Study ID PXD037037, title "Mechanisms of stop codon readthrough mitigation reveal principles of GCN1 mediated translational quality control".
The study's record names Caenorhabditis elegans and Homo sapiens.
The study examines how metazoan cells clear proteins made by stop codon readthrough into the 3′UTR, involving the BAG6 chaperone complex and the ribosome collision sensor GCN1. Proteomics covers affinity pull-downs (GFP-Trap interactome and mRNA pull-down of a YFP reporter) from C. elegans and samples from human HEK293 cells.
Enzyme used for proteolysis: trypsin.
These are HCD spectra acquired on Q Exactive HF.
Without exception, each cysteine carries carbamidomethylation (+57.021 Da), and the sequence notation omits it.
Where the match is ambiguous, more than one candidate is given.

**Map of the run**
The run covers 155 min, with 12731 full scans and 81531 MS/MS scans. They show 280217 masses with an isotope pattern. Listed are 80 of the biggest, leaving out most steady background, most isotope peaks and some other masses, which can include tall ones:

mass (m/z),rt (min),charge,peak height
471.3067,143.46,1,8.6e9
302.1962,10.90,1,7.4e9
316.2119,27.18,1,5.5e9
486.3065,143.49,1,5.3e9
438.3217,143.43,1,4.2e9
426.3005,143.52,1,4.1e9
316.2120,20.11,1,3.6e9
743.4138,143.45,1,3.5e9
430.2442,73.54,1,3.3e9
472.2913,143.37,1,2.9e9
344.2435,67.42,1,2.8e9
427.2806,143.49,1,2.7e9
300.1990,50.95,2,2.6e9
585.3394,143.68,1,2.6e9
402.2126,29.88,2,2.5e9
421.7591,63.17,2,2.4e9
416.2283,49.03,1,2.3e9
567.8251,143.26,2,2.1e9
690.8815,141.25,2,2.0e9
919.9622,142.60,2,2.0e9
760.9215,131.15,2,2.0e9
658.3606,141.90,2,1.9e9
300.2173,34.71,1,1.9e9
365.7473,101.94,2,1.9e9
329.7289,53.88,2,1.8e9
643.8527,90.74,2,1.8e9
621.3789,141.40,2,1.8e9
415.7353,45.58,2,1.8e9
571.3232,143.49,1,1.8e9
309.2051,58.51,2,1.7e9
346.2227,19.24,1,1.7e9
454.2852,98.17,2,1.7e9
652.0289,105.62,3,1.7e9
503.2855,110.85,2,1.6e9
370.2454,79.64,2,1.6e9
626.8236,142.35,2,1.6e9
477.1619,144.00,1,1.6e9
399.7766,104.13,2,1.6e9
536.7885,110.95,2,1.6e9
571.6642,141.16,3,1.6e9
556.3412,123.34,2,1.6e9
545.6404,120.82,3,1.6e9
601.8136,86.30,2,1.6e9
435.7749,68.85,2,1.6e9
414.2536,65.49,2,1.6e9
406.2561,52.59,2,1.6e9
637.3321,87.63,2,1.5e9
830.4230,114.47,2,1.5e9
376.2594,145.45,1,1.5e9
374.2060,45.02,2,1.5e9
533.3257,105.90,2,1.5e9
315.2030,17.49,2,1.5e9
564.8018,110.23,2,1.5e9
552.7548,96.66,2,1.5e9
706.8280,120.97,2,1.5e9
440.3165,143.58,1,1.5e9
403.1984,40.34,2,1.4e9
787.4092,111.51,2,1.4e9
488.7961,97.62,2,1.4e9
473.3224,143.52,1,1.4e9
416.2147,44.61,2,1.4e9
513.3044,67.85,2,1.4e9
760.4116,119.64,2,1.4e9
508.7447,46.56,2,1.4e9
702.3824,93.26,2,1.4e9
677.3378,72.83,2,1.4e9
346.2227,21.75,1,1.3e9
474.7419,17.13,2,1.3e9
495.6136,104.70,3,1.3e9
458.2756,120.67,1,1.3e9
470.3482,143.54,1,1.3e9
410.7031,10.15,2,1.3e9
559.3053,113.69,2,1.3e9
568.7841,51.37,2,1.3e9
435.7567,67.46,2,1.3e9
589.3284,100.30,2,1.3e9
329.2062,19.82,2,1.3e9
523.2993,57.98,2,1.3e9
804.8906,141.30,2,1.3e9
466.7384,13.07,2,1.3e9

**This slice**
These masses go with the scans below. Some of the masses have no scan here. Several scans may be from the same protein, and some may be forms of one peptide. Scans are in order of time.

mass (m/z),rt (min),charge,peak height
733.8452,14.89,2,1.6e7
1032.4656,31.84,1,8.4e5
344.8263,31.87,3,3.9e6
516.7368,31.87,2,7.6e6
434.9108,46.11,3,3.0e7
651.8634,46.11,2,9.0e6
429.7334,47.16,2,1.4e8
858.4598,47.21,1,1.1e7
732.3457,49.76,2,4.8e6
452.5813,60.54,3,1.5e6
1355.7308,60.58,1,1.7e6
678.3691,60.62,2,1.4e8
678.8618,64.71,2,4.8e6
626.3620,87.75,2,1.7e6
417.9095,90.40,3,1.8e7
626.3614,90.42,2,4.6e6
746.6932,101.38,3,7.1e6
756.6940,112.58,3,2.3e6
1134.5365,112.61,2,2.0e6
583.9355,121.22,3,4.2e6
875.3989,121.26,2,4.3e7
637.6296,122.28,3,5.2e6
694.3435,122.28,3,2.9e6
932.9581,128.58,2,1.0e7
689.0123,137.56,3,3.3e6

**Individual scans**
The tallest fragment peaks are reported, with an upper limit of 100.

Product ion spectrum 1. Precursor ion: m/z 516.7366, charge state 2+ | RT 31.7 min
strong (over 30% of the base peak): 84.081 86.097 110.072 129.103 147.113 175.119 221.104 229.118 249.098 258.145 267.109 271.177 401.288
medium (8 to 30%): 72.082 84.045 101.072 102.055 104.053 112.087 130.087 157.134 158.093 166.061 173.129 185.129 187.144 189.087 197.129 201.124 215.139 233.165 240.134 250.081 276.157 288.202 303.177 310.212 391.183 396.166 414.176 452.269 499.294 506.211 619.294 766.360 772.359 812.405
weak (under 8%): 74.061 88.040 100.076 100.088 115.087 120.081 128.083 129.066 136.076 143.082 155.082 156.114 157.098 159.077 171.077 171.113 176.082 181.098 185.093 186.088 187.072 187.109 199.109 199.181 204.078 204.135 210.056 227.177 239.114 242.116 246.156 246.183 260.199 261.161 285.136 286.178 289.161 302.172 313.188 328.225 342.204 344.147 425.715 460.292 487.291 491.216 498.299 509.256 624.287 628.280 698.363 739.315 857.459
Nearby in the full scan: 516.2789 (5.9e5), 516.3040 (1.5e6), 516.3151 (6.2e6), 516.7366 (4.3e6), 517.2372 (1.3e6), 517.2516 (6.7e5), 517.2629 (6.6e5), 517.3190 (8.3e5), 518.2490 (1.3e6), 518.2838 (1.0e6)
Annotated peaks:
mz,ion
147.113,y1 +K
276.157,y2 +E
391.183,y3 +D
506.211,y4 +D
619.294,y5 +L
766.360,y6 +F
267.109,b2 +EH
414.176,b3 +F
129.103,y1-H2O
130.087,y1-NH3
258.145,y2-H2O
249.098,b2-H2O
396.166,b3-H2O
509.256,b4-H2O
102.055,a1
239.114,a2
344.147,internal LDD
491.216,internal FLDD
84.045,imm(E-H2O)
84.081,imm(K-NH3)
86.097,imm(L/I)
88.040,imm(D)
110.072,imm(H)
120.081,imm(F)
Top candidate: EHFLDDEK
Certainty: 99%

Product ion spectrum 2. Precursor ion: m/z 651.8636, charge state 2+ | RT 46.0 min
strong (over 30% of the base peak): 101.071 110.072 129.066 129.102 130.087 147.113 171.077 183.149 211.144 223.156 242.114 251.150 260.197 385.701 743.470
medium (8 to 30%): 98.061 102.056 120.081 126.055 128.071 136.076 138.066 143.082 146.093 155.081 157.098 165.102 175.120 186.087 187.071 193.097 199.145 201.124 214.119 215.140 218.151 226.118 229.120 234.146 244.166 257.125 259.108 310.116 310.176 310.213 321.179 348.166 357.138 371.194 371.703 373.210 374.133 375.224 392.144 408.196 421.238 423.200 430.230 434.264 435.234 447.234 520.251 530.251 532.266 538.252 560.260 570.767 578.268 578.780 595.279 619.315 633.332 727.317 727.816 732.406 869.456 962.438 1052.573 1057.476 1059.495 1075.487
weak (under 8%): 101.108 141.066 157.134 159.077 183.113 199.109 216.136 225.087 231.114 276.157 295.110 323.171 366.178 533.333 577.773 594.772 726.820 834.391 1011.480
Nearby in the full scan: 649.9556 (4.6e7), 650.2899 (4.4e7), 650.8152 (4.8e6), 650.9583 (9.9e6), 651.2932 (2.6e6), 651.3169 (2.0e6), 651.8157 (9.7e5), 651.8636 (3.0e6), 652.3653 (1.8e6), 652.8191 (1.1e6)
Annotated peaks:
mz,ion
147.113,y1 +K
234.146,y2 +S
321.179,y3 +S
434.264,y4 +L
533.333,y5 +V
743.470,y7 +PL
1052.573,y10 +DGH
251.150,b2 +HL
366.178,b3 +D
423.200,b4 +G
560.260,b5 +H
385.701,b7++ +PL
869.456,b8 +V
435.234,b8++
129.102,y1-H2O
130.087,y1-NH3
216.136,y2-H2O
348.166,b3-H2O
223.156,a2
532.266,a5
310.116,internal DGH
310.213,internal PLV
101.108,imm(K)
110.072,imm(H)
Top candidate: HLDGHPLVLSSK
Certainty: 99%

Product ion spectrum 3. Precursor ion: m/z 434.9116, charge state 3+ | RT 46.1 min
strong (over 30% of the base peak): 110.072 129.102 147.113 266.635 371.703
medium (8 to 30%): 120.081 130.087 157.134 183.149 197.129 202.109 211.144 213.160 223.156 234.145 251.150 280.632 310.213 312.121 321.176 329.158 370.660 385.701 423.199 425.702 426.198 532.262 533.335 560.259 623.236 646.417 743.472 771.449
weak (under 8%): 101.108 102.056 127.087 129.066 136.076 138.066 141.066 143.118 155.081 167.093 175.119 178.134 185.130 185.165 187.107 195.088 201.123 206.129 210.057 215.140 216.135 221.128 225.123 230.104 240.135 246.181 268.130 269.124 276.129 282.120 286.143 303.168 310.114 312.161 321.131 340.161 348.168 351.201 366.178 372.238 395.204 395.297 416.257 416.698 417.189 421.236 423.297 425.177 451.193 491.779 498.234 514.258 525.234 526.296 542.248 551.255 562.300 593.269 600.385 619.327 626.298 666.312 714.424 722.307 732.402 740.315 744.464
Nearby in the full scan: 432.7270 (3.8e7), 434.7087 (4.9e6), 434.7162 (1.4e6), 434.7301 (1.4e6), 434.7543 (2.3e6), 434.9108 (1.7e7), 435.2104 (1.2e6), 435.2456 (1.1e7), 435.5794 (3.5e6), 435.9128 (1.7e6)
The same neutral mass as scan 2, in a different charge state and at about the same time. The peaks in common include scan 2's b4, b5, b7++, y1, y2, y3, y5 and y7.
Annotated peaks:
mz,ion
147.113,y1 +K
234.145,y2 +S
321.176,y3 +S
533.335,y5 +VL
646.417,y6 +L
743.472,y7 +P
372.238,y7++
251.150,b2 +HL
366.178,b3 +D
423.199,b4 +G
560.259,b5 +H
280.632,b5++
329.158,b6++ +P
385.701,b7++ +L
491.779,b9++ +VL
129.102,y1-H2O
130.087,y1-NH3
216.135,y2-H2O
303.168,y3-H2O
416.257,y4-H2O
348.168,b3-H2O
542.248,b5-H2O
526.296,b10-H2O++
223.156,a2
395.204,a4
532.262,a5
167.093,internal GH-CO
183.149,internal PL-CO
185.165,internal LV-CO
195.088,internal GH
201.123,internal LS
211.144,internal PL
213.160,internal LV
286.143,internal LDG
310.114,internal DGH
310.213,internal PLV
423.297,internal PLVL
101.108,imm(K)
110.072,imm(H)
Top candidate: HLDGHPLVLSSK
Certainty: 99%

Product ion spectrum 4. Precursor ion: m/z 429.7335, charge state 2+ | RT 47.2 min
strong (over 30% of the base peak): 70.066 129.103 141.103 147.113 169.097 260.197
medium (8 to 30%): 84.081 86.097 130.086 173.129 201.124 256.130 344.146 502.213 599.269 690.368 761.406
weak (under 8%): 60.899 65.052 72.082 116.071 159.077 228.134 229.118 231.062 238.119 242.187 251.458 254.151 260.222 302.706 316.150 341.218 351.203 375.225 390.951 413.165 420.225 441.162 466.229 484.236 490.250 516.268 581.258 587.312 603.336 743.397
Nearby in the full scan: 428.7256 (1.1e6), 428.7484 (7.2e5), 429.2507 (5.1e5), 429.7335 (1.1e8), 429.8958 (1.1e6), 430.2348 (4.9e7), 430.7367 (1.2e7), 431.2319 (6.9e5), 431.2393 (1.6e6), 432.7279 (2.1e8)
Annotated peaks:
mz,ion
147.113,y1 +K
260.197,y2 +I
375.225,y3 +D
490.250,y4 +D
603.336,y5 +L
690.368,y6 +S
761.406,y7 +A
169.097,b2 +PA
256.130,b3 +S
484.236,b5 +LD
599.269,b6 +D
129.103,y1-H2O
130.086,y1-NH3
242.187,y2-H2O
743.397,y7-H2O
238.119,b3-H2O
351.203,b4-H2O
466.229,b5-H2O
581.258,b6-H2O
141.103,a2
228.134,a3
159.077,internal AS
173.129,internal SL-CO
201.124,internal SL
229.118,internal LD
231.062,internal DD
316.150,internal SLD
344.146,internal LDD
70.066,imm(P)
84.081,imm(K-NH3)
86.097,imm(L/I)
Top candidate: PASLDDIK
Certainty: 99%

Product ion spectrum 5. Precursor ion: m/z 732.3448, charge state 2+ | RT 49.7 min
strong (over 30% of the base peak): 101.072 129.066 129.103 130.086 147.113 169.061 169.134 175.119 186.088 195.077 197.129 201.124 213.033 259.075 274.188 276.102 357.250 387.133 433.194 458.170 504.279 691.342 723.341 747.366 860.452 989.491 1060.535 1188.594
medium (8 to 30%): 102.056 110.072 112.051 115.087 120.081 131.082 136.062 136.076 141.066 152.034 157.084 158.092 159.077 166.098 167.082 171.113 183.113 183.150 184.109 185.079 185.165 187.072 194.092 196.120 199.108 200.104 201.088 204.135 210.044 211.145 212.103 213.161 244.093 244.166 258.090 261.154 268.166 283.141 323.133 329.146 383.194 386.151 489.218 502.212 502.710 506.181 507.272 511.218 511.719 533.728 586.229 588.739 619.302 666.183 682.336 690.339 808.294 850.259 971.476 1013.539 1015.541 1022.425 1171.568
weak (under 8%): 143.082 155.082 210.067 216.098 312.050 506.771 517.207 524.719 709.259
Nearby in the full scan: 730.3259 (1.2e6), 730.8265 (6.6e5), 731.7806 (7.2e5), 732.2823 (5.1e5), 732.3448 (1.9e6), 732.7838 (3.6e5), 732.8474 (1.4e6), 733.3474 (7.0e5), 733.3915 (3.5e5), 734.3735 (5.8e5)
Annotated peaks: no ion series assigned
Top candidate: no reliable match

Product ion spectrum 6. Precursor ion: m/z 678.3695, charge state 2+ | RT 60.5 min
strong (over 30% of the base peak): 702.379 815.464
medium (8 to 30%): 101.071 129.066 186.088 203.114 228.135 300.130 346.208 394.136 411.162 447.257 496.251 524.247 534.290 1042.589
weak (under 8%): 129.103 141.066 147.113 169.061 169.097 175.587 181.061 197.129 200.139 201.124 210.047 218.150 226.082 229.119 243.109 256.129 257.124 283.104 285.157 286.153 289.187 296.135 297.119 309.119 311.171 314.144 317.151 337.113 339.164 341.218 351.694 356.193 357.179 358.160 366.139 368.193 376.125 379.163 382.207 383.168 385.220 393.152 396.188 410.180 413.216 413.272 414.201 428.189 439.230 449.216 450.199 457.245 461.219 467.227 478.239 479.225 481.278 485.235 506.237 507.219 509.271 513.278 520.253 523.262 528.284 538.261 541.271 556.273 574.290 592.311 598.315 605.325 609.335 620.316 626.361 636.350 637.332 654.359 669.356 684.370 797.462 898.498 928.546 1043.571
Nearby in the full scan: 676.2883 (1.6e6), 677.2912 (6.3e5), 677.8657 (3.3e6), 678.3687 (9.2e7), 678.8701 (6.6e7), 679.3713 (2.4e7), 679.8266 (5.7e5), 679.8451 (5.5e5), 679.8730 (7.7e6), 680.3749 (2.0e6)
Annotated peaks:
mz,ion
147.113,y1 +K
218.150,y2 +A
289.187,y3 +A
346.208,y4 +G
447.257,y5 +T
534.290,y6 +S
605.325,y7 +A
702.379,y8 +P
351.694,y8++
815.464,y9 +I
928.546,y10 +I
1042.589,y11 +N
129.066,b2 +GA
186.088,b3 +G
314.144,b4 +Q
428.189,b5 +N
541.271,b6 +I
654.359,b7 +I
129.103,y1-H2O
200.139,y2-H2O
201.124,y2-NH3
684.370,y8-H2O
296.135,b4-H2O
297.119,b4-NH3
410.180,b5-H2O
411.162,b5-NH3
523.262,b6-H2O
524.247,b6-NH3
636.350,b7-H2O
637.332,b7-NH3
101.071,a2
286.153,a4
513.278,a6
626.361,a7
169.097,internal PA
228.135,internal NI
243.109,internal QN
256.129,internal PAS
257.124,internal AGQ
300.130,internal GQN
341.218,internal NII
356.193,internal QNI
357.179,internal PAST
413.216,internal GQNI
414.201,internal PASTG
485.235,internal PASTGA
Top candidate: GAGQNIIPASTGAAK
Certainty: 99%

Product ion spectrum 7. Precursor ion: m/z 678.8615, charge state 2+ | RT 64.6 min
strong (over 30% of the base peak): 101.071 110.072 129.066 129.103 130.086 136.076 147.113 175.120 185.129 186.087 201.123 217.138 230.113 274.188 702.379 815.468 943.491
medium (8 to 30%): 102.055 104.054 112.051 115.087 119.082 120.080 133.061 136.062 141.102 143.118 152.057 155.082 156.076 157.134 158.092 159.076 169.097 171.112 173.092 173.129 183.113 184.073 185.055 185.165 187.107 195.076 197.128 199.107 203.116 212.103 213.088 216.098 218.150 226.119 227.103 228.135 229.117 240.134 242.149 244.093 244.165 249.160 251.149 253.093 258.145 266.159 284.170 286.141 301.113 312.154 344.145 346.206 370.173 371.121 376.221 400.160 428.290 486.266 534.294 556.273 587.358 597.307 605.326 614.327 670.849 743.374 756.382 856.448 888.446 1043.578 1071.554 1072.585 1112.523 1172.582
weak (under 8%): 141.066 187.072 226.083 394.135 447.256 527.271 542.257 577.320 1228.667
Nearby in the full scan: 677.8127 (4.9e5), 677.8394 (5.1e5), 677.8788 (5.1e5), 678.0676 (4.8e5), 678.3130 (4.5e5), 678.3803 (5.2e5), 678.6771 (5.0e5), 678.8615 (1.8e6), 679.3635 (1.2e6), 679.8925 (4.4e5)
Against scan 6, this peptide measures about 0.98 Da heavier. The peaks in common include that scan's y1, y2, y4, y5, y6, y7, y8 and y9. Moved by the same mass: scan 6's b6 to 542.257, y11 to 1043.578.
Annotated peaks:
mz,ion
147.113,y1 +K
218.150,y2 +A
346.206,y4 +GA
447.256,y5 +T
534.294,y6 +S
605.326,y7 +A
702.379,y8 +P
815.468,y9 +I
1043.578,y11 +N(+0.98)I
129.066,b2 +GA
186.087,b3 +G
542.257,b6 +QN(+0.98)I
129.103,y1-H2O
130.086,y1-NH3
201.123,y2-NH3
577.320,y12-H2O++
101.071,a2
158.092,a3
212.103,internal TGA-H2O
230.113,internal TGA
301.113,internal GQN(+0.98)
Top candidate: GAGQN(+0.98)IIPASTGAAK
Certainty: 98%

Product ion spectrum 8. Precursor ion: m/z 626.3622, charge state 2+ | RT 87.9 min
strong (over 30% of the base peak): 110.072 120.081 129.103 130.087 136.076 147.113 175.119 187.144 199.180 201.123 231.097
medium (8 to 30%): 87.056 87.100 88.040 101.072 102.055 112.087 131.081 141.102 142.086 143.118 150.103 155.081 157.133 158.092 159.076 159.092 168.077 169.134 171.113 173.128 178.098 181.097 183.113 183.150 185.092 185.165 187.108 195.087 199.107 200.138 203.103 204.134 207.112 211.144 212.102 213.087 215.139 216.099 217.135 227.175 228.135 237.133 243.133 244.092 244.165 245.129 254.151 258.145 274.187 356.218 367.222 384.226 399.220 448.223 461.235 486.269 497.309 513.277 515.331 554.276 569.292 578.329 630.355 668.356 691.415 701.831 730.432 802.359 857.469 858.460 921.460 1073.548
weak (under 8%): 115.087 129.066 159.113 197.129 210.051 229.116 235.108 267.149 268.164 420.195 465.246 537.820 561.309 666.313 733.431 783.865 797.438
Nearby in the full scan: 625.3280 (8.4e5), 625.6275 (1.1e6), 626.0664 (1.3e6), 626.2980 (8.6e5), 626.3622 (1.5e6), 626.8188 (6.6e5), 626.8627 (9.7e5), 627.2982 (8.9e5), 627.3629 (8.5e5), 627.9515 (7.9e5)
Annotated peaks:
mz,ion
147.113,y1 +K
448.223,y4 +PGM(+15.99)
561.309,y5 +L
797.438,y7 +HV
399.220,y7++
513.277,y9++ +EV
227.175,b2 +IL
356.218,b3 +E
691.415,b6 +VHV
129.103,y1-H2O
130.087,y1-NH3
384.226,y4-CH4SO
497.309,y5-CH4SO
733.431,y7-CH4SO
367.222,y7-CH4SO++
199.180,a2
102.055,imm(E)
110.072,imm(H)
Top candidate: ILEVHVLPGM(+15.99)K
Certainty: 98%

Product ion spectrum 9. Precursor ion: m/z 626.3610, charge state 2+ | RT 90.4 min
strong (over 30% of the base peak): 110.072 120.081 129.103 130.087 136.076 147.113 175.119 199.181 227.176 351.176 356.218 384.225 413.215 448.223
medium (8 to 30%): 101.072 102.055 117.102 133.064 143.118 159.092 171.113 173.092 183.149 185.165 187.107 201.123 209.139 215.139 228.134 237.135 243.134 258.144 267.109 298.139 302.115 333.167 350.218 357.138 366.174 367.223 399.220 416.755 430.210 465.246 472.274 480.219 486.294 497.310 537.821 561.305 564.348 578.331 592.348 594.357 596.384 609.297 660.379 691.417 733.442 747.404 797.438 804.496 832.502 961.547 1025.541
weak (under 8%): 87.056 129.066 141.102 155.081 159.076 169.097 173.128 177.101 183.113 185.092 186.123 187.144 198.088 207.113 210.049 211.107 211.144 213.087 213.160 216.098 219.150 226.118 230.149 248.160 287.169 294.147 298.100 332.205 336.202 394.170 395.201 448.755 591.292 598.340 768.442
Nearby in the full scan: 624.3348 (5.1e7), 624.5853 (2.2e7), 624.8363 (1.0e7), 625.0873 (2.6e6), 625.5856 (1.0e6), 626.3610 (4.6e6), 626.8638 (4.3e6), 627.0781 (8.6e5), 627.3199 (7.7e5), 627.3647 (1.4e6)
Same precursor as scan 8, but 3 min later. Recurring here: that scan's b2, b3, b6, y1, y4, y5, y7 and y7++.
Annotated peaks:
mz,ion
147.113,y1 +K
294.147,y2 +M(+15.99)
351.176,y3 +G
448.223,y4 +P
561.305,y5 +L
660.379,y6 +V
797.438,y7 +H
399.220,y7++
448.755,y8++ +V
1025.541,y9 +E
227.176,b2 +IL
356.218,b3 +E
592.348,b5 +VH
691.417,b6 +V
804.496,b7 +L
129.103,y1-H2O
130.087,y1-NH3
230.149,y2-CH4SO
287.169,y3-CH4SO
384.225,y4-CH4SO
430.210,y4-H2O
497.310,y5-CH4SO
367.223,y7-CH4SO++
832.502,y8-CH4SO
416.755,y8-CH4SO++
961.547,y9-CH4SO
199.181,a2
564.348,a5
594.357,p-CH4SO++
302.115,internal PGM(+15.99)
336.202,internal VHV
350.218,internal HVL
465.246,internal EVHV
102.055,imm(E)
110.072,imm(H)
Top candidate: ILEVHVLPGM(+15.99)K
Certainty: 99%

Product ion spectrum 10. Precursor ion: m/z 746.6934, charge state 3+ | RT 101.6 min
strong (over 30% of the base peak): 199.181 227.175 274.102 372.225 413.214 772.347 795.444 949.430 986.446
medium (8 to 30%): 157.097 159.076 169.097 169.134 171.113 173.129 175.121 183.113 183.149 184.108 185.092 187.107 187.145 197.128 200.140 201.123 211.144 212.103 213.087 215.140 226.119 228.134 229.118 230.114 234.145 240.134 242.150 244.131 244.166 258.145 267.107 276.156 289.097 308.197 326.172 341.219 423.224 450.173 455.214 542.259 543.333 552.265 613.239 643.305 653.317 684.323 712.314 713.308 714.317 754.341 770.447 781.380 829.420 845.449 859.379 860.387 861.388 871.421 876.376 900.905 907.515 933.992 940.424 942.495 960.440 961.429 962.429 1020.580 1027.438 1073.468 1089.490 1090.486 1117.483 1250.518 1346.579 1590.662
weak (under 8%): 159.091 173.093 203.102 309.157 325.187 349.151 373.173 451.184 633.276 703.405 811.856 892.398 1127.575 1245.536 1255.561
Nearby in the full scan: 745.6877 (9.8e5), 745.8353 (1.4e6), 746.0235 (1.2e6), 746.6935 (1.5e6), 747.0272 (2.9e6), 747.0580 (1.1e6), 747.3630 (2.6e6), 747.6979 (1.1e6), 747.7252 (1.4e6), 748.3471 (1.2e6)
Annotated peaks:
mz,ion
276.156,y2 +EK
413.214,y3 +H
542.259,y4 +E
643.305,y5 +T
772.347,y6 +E
871.421,y7 +V
986.446,y8 +D
1117.483,y9 +M
1245.536,y10 +Q
1346.579,y11 +T
1590.662,y13 +DE
900.905,y15++ +PI
949.430,y16++ +P
227.175,b2 +LL
341.219,b3 +N
258.145,y2-H2O
754.341,y6-H2O
892.398,y15-NH3++
940.424,y16-H2O++
199.181,a2
308.197,internal PPI
309.157,internal NPP
325.187,internal LNP
326.172,internal PID
423.224,internal PPID
455.214,internal PIDE
552.265,internal PPIDE
653.317,internal PPIDET
684.323,internal PIDETQ
Top candidate: LLNPPIDETQMDVETEHEK
Certainty: 99%

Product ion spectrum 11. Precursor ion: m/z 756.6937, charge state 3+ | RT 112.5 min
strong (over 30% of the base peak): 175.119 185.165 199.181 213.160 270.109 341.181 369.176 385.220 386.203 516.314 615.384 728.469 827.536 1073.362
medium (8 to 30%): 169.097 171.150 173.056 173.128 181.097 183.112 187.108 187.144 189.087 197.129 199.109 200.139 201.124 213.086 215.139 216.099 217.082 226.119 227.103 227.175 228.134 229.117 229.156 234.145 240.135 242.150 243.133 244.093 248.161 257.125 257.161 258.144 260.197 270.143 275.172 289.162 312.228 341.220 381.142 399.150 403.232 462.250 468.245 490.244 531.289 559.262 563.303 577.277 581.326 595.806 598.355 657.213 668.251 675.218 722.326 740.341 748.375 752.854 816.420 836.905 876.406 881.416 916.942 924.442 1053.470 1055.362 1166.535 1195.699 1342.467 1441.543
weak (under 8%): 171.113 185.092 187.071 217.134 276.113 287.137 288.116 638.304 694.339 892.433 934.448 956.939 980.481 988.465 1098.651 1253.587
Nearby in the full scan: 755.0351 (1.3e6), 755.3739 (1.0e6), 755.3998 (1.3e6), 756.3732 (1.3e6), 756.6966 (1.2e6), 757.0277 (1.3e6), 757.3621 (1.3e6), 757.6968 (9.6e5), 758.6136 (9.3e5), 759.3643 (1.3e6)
Annotated peaks:
mz,ion
275.172,y2 +QK
403.232,y3 +Q
516.314,y4 +I
615.384,y5 +V
728.469,y6 +I
827.536,y7 +V
1098.651,y10 +GDV
1195.699,y11 +P
598.355,y11++
173.056,b2 +GD
675.218,b7
1073.362,b11
1342.467,b14 +PGD
1441.543,b15 +V
257.161,y2-H2O
258.144,y2-NH3
385.220,y3-H2O
386.203,y3-NH3
657.213,b7-H2O
1055.362,b11-H2O
270.109,internal PDG
312.228,internal VVI
341.220,internal VIQ
369.176,internal PGDV
399.150,internal PDGE
468.245,internal PGDVV
581.326,internal PGDVVI
Top candidate: GDGDQSDPDGEPGDVVIVIQQK
Certainty: 99%

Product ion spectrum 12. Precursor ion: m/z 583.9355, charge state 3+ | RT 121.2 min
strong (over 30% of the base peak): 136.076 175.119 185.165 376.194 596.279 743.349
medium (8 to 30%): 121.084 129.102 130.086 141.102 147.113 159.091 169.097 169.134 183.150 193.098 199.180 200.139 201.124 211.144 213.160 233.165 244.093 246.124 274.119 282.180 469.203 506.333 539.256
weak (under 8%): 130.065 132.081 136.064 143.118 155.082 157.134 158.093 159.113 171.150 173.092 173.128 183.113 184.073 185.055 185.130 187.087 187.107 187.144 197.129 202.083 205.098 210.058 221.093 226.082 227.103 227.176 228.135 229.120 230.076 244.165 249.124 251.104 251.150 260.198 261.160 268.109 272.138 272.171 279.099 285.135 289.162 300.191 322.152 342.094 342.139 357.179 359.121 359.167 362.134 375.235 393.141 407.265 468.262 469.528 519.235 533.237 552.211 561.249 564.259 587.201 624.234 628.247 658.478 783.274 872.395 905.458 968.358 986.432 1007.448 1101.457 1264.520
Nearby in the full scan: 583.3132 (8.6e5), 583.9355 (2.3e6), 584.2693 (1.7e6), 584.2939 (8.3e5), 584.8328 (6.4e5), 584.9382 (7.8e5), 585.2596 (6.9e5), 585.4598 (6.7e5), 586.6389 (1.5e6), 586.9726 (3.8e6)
Annotated peaks:
mz,ion
175.119,y1 +R
289.162,y2 +N
376.194,y3 +S
539.256,y4 +Y
596.279,y5 +G
743.349,y6 +F
872.395,y7 +E
986.432,y8 +N
1101.457,y9 +D
1264.520,y10 +Y
213.160,b2 +LV
300.191,b3 +S
1007.448,b8
158.093,y1-NH3
272.138,y2-NH3
359.167,y3-NH3
282.180,b3-H2O
468.262,b4-H2O
185.165,a2
159.113,internal VS-CO
169.097,internal VS-H2O
184.073,internal SN-H2O
187.107,internal VS
193.098,internal GY-CO
202.083,internal SN
205.098,internal FG
221.093,internal GY
226.082,internal NE-H2O
230.076,internal DN
244.093,internal NE
246.124,internal SW-CO
251.104,internal YS
274.119,internal SW
279.099,internal YD
359.121,internal DNE
393.141,internal YDN
552.211,internal SWYD
136.076,imm(Y)
159.091,imm(W)
Top candidate: LVSWYDNEFGYSNR
Certainty: 99%

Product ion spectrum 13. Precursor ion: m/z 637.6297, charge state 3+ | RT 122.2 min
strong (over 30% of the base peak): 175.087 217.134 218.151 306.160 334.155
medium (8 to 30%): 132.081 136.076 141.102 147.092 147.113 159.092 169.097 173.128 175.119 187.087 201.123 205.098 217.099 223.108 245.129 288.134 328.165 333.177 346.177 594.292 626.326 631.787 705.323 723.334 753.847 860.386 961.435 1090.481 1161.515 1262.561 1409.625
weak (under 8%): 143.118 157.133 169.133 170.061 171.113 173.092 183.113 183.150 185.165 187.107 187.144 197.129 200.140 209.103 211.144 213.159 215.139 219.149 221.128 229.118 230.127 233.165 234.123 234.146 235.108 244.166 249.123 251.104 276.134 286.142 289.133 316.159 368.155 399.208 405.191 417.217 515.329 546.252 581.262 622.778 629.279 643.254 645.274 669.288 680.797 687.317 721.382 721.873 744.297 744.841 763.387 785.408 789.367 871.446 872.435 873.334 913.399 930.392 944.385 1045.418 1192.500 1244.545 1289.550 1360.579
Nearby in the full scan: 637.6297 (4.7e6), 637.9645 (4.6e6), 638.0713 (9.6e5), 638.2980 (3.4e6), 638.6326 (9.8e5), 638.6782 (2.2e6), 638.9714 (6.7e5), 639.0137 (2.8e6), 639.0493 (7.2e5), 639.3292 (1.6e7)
Annotated peaks:
mz,ion
147.113,y1 +K
218.151,y2 +A
333.177,y3 +D
594.292,y5 +NF
723.334,y6 +E
860.386,y7 +H
961.435,y8 +T
1090.481,y9 +E
1161.515,y10 +A
581.262,y10++
1262.561,y11 +T
631.787,y11++
1409.625,y12 +F
705.323,y12++
753.847,y13++ +P
789.367,y14++ +A
334.155,b2 +FW
405.191,b3 +A
200.140,y2-H2O
201.123,y2-NH3
289.133,y5-NH3++
1244.545,y11-H2O
622.778,y11-H2O++
744.841,y13-H2O++
306.160,a2
328.165,internal PFT-H2O
346.177,internal PFT
368.155,internal ETH
546.252,internal PFTAE
159.092,imm(W)
Top candidate: FWAPFTAETHENFDAK
Certainty: 99%

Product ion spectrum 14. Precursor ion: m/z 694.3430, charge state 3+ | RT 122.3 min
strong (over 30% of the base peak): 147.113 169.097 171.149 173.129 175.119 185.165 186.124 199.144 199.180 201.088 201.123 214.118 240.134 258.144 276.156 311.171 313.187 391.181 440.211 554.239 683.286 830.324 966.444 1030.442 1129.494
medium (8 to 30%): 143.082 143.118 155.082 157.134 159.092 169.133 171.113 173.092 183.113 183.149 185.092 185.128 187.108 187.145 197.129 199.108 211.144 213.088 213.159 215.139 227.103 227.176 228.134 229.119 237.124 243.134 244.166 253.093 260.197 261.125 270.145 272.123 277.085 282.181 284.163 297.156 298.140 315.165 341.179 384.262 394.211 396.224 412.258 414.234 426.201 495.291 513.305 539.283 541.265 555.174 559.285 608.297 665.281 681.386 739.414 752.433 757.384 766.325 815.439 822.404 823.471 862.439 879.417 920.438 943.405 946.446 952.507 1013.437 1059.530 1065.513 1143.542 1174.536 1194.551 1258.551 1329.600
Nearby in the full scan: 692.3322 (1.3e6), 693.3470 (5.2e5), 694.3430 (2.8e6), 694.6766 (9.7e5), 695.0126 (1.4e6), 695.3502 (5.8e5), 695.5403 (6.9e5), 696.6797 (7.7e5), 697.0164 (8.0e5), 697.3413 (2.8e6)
Annotated peaks:
mz,ion
147.113,y1 +K
276.156,y2 +E
391.181,y3 +D
554.239,y4 +Y
683.286,y5 +E
830.324,y6 +M(+15.99)
943.405,y7 +L
1030.442,y8 +S
1129.494,y9 +V
1258.551,y10 +E
1329.600,y11 +A
199.144,b2 +VV
313.187,b3 +N
412.258,b4 +V
513.305,b5 +T
681.386,b7 +PA
752.433,b8 +A
823.471,b9 +A
952.507,b10 +E
258.144,y2-H2O
665.281,y5-H2O
766.325,y6-CH4SO
966.444,y8-CH4SO
1065.513,y9-CH4SO
1194.551,y10-CH4SO
495.291,b5-H2O
171.149,a2
384.262,a4
214.118,internal AAA
240.134,internal PAA
270.145,internal TPA
272.123,internal AAE
297.156,internal NVT-H2O
311.171,internal PAAA
315.165,internal NVT
341.179,internal TPAA
414.234,internal VNVT
440.211,internal PAAAE
539.283,internal PAAAEV
555.174,internal M(+15.99)EYD
Top candidate: VVNVTPAAAEVSLM(+15.99)EYDEK
Certainty: 99%

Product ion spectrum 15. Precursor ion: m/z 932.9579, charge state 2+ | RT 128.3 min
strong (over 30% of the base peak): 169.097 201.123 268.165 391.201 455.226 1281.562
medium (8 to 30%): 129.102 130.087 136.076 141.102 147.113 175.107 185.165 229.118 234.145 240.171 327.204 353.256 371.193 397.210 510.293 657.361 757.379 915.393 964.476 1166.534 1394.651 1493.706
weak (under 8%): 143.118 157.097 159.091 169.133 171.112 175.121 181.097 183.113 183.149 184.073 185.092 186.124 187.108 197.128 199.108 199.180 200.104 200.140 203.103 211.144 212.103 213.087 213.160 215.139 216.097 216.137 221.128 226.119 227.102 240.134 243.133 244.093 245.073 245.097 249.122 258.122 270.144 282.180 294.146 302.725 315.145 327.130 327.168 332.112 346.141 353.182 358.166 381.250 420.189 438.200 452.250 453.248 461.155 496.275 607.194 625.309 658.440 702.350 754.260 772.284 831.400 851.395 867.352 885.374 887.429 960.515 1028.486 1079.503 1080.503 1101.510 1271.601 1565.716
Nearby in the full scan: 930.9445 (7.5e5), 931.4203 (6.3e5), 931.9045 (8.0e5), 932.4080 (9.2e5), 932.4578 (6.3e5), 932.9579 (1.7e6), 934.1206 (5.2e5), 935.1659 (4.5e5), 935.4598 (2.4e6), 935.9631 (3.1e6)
Annotated peaks: no ion series assigned
Top candidate: no confident match

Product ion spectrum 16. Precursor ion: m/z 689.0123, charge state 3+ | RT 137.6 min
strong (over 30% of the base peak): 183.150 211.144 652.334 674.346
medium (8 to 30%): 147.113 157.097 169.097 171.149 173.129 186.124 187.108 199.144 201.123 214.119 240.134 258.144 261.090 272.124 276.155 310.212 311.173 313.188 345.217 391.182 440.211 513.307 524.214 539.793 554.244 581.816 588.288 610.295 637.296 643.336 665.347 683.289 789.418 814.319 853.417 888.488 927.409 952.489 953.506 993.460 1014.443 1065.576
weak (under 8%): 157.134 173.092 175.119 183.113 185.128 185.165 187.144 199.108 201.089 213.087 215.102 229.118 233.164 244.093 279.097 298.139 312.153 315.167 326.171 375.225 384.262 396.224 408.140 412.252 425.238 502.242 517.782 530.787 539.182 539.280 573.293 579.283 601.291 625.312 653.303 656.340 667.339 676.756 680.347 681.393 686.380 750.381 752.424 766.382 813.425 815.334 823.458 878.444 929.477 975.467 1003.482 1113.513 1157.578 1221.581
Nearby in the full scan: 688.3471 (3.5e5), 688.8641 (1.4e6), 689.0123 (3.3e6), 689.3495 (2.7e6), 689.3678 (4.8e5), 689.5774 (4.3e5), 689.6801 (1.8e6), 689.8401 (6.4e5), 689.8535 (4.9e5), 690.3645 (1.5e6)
Compared with scan 14, the neutral mass is about 15.99 Da lighter. The peaks in common include that scan's b7, b8, b9, y1, y2, y3, y4 and y5. Shifted by that mass: that scan's y6 to 814.319, y7 to 927.409, y8 to 1014.443, y9 to 1113.513.
Annotated peaks:
mz,ion
147.113,y1 +K
276.155,y2 +E
391.182,y3 +D
554.244,y4 +Y
683.289,y5 +E
814.319,y6 +M
927.409,y7 +L
1014.443,y8 +S
1113.513,y9 +V
199.144,b2 +VV
313.188,b3 +N
412.252,b4 +V
513.307,b5 +T
681.393,b7 +PA
752.424,b8 +A
823.458,b9 +A
258.144,y2-H2O
171.149,a2
384.262,a4
214.119,internal AAA
240.134,internal PAA
311.173,internal PAAA
315.167,internal NVT
408.140,internal EYD
440.211,internal PAAAE
539.182,internal MEYD
539.280,internal PAAAEV
Top candidate: VVNVTPAAAEVSLMEYDEK
Certainty: 99%
Probable co-eluting peptide: GVDLDQLLDM(+15.99)SR (2+, m/z 689.34): b2 157.097, y1 175.119, b3 272.124, y4 524.214, y5 637.296, y6 750.381, y7 878.444, y8 993.460, y10 1221.581

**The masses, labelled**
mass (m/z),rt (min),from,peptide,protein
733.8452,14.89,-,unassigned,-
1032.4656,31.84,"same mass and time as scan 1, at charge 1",EHFLDDEK,dnj-19
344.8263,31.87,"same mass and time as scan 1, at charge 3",EHFLDDEK,dnj-19
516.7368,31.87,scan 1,EHFLDDEK,dnj-19
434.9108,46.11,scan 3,HLDGHPLVLSSK,dnj-19
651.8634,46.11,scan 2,HLDGHPLVLSSK,dnj-19
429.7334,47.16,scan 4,PASLDDIK,gpd-2 (or a close relative)
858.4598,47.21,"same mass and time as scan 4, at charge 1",PASLDDIK,gpd-2 (or a close relative)
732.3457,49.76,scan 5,unassigned,-
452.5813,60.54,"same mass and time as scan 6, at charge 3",GAGQNIIPASTGAAK,gpd-2 (or a close relative)
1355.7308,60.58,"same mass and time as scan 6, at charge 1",GAGQNIIPASTGAAK,gpd-2 (or a close relative)
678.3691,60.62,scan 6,GAGQNIIPASTGAAK,gpd-2 (or a close relative)
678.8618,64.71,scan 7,GAGQN(+0.98)IIPASTGAAK,gpd-2 (or a close relative)
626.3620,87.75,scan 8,ILEVHVLPGM(+15.99)K,dnj-19
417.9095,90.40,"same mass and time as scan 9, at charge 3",ILEVHVLPGM(+15.99)K,dnj-19
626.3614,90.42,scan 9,ILEVHVLPGM(+15.99)K,dnj-19
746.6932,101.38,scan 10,LLNPPIDETQMDVETEHEK,emb-4
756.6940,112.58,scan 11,GDGDQSDPDGEPGDVVIVIQQK,dnj-19
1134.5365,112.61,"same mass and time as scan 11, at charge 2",GDGDQSDPDGEPGDVVIVIQQK,dnj-19
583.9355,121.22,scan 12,LVSWYDNEFGYSNR,gpd-2 (or a close relative)
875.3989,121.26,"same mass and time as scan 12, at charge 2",LVSWYDNEFGYSNR,gpd-2 (or a close relative)
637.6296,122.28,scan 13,FWAPFTAETHENFDAK,emb-4
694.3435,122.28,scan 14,VVNVTPAAAEVSLM(+15.99)EYDEK,dnj-19
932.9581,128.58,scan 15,unassigned,-
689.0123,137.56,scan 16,VVNVTPAAAEVSLMEYDEK,dnj-19

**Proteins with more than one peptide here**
- Scans 1, 2, 3, 8, 9, 11, 14 and 16: 5 peptides of DNaJ domain (Prokaryotic heat shock protein) (dnj-19, O16303). These scans cover residues 242-252, 261-282, 315-326, 367-374 and 388-406 of its 439 residues.
- Scans 4, 6, 7 and 12: 3 peptides of Glyceraldehyde-3-phosphate dehydrogenase 2 (gpd-2, P17329). These scans cover residues 207-221, 258-265 and 316-329 of its 341 residues. Each could also come from a close relative.
- Scans 10 and 13: 2 peptides of Intron-binding protein aquarius (emb-4, Q9U1Q7). These scans cover residues 28-43 and 1396-1414 of its 1467 residues.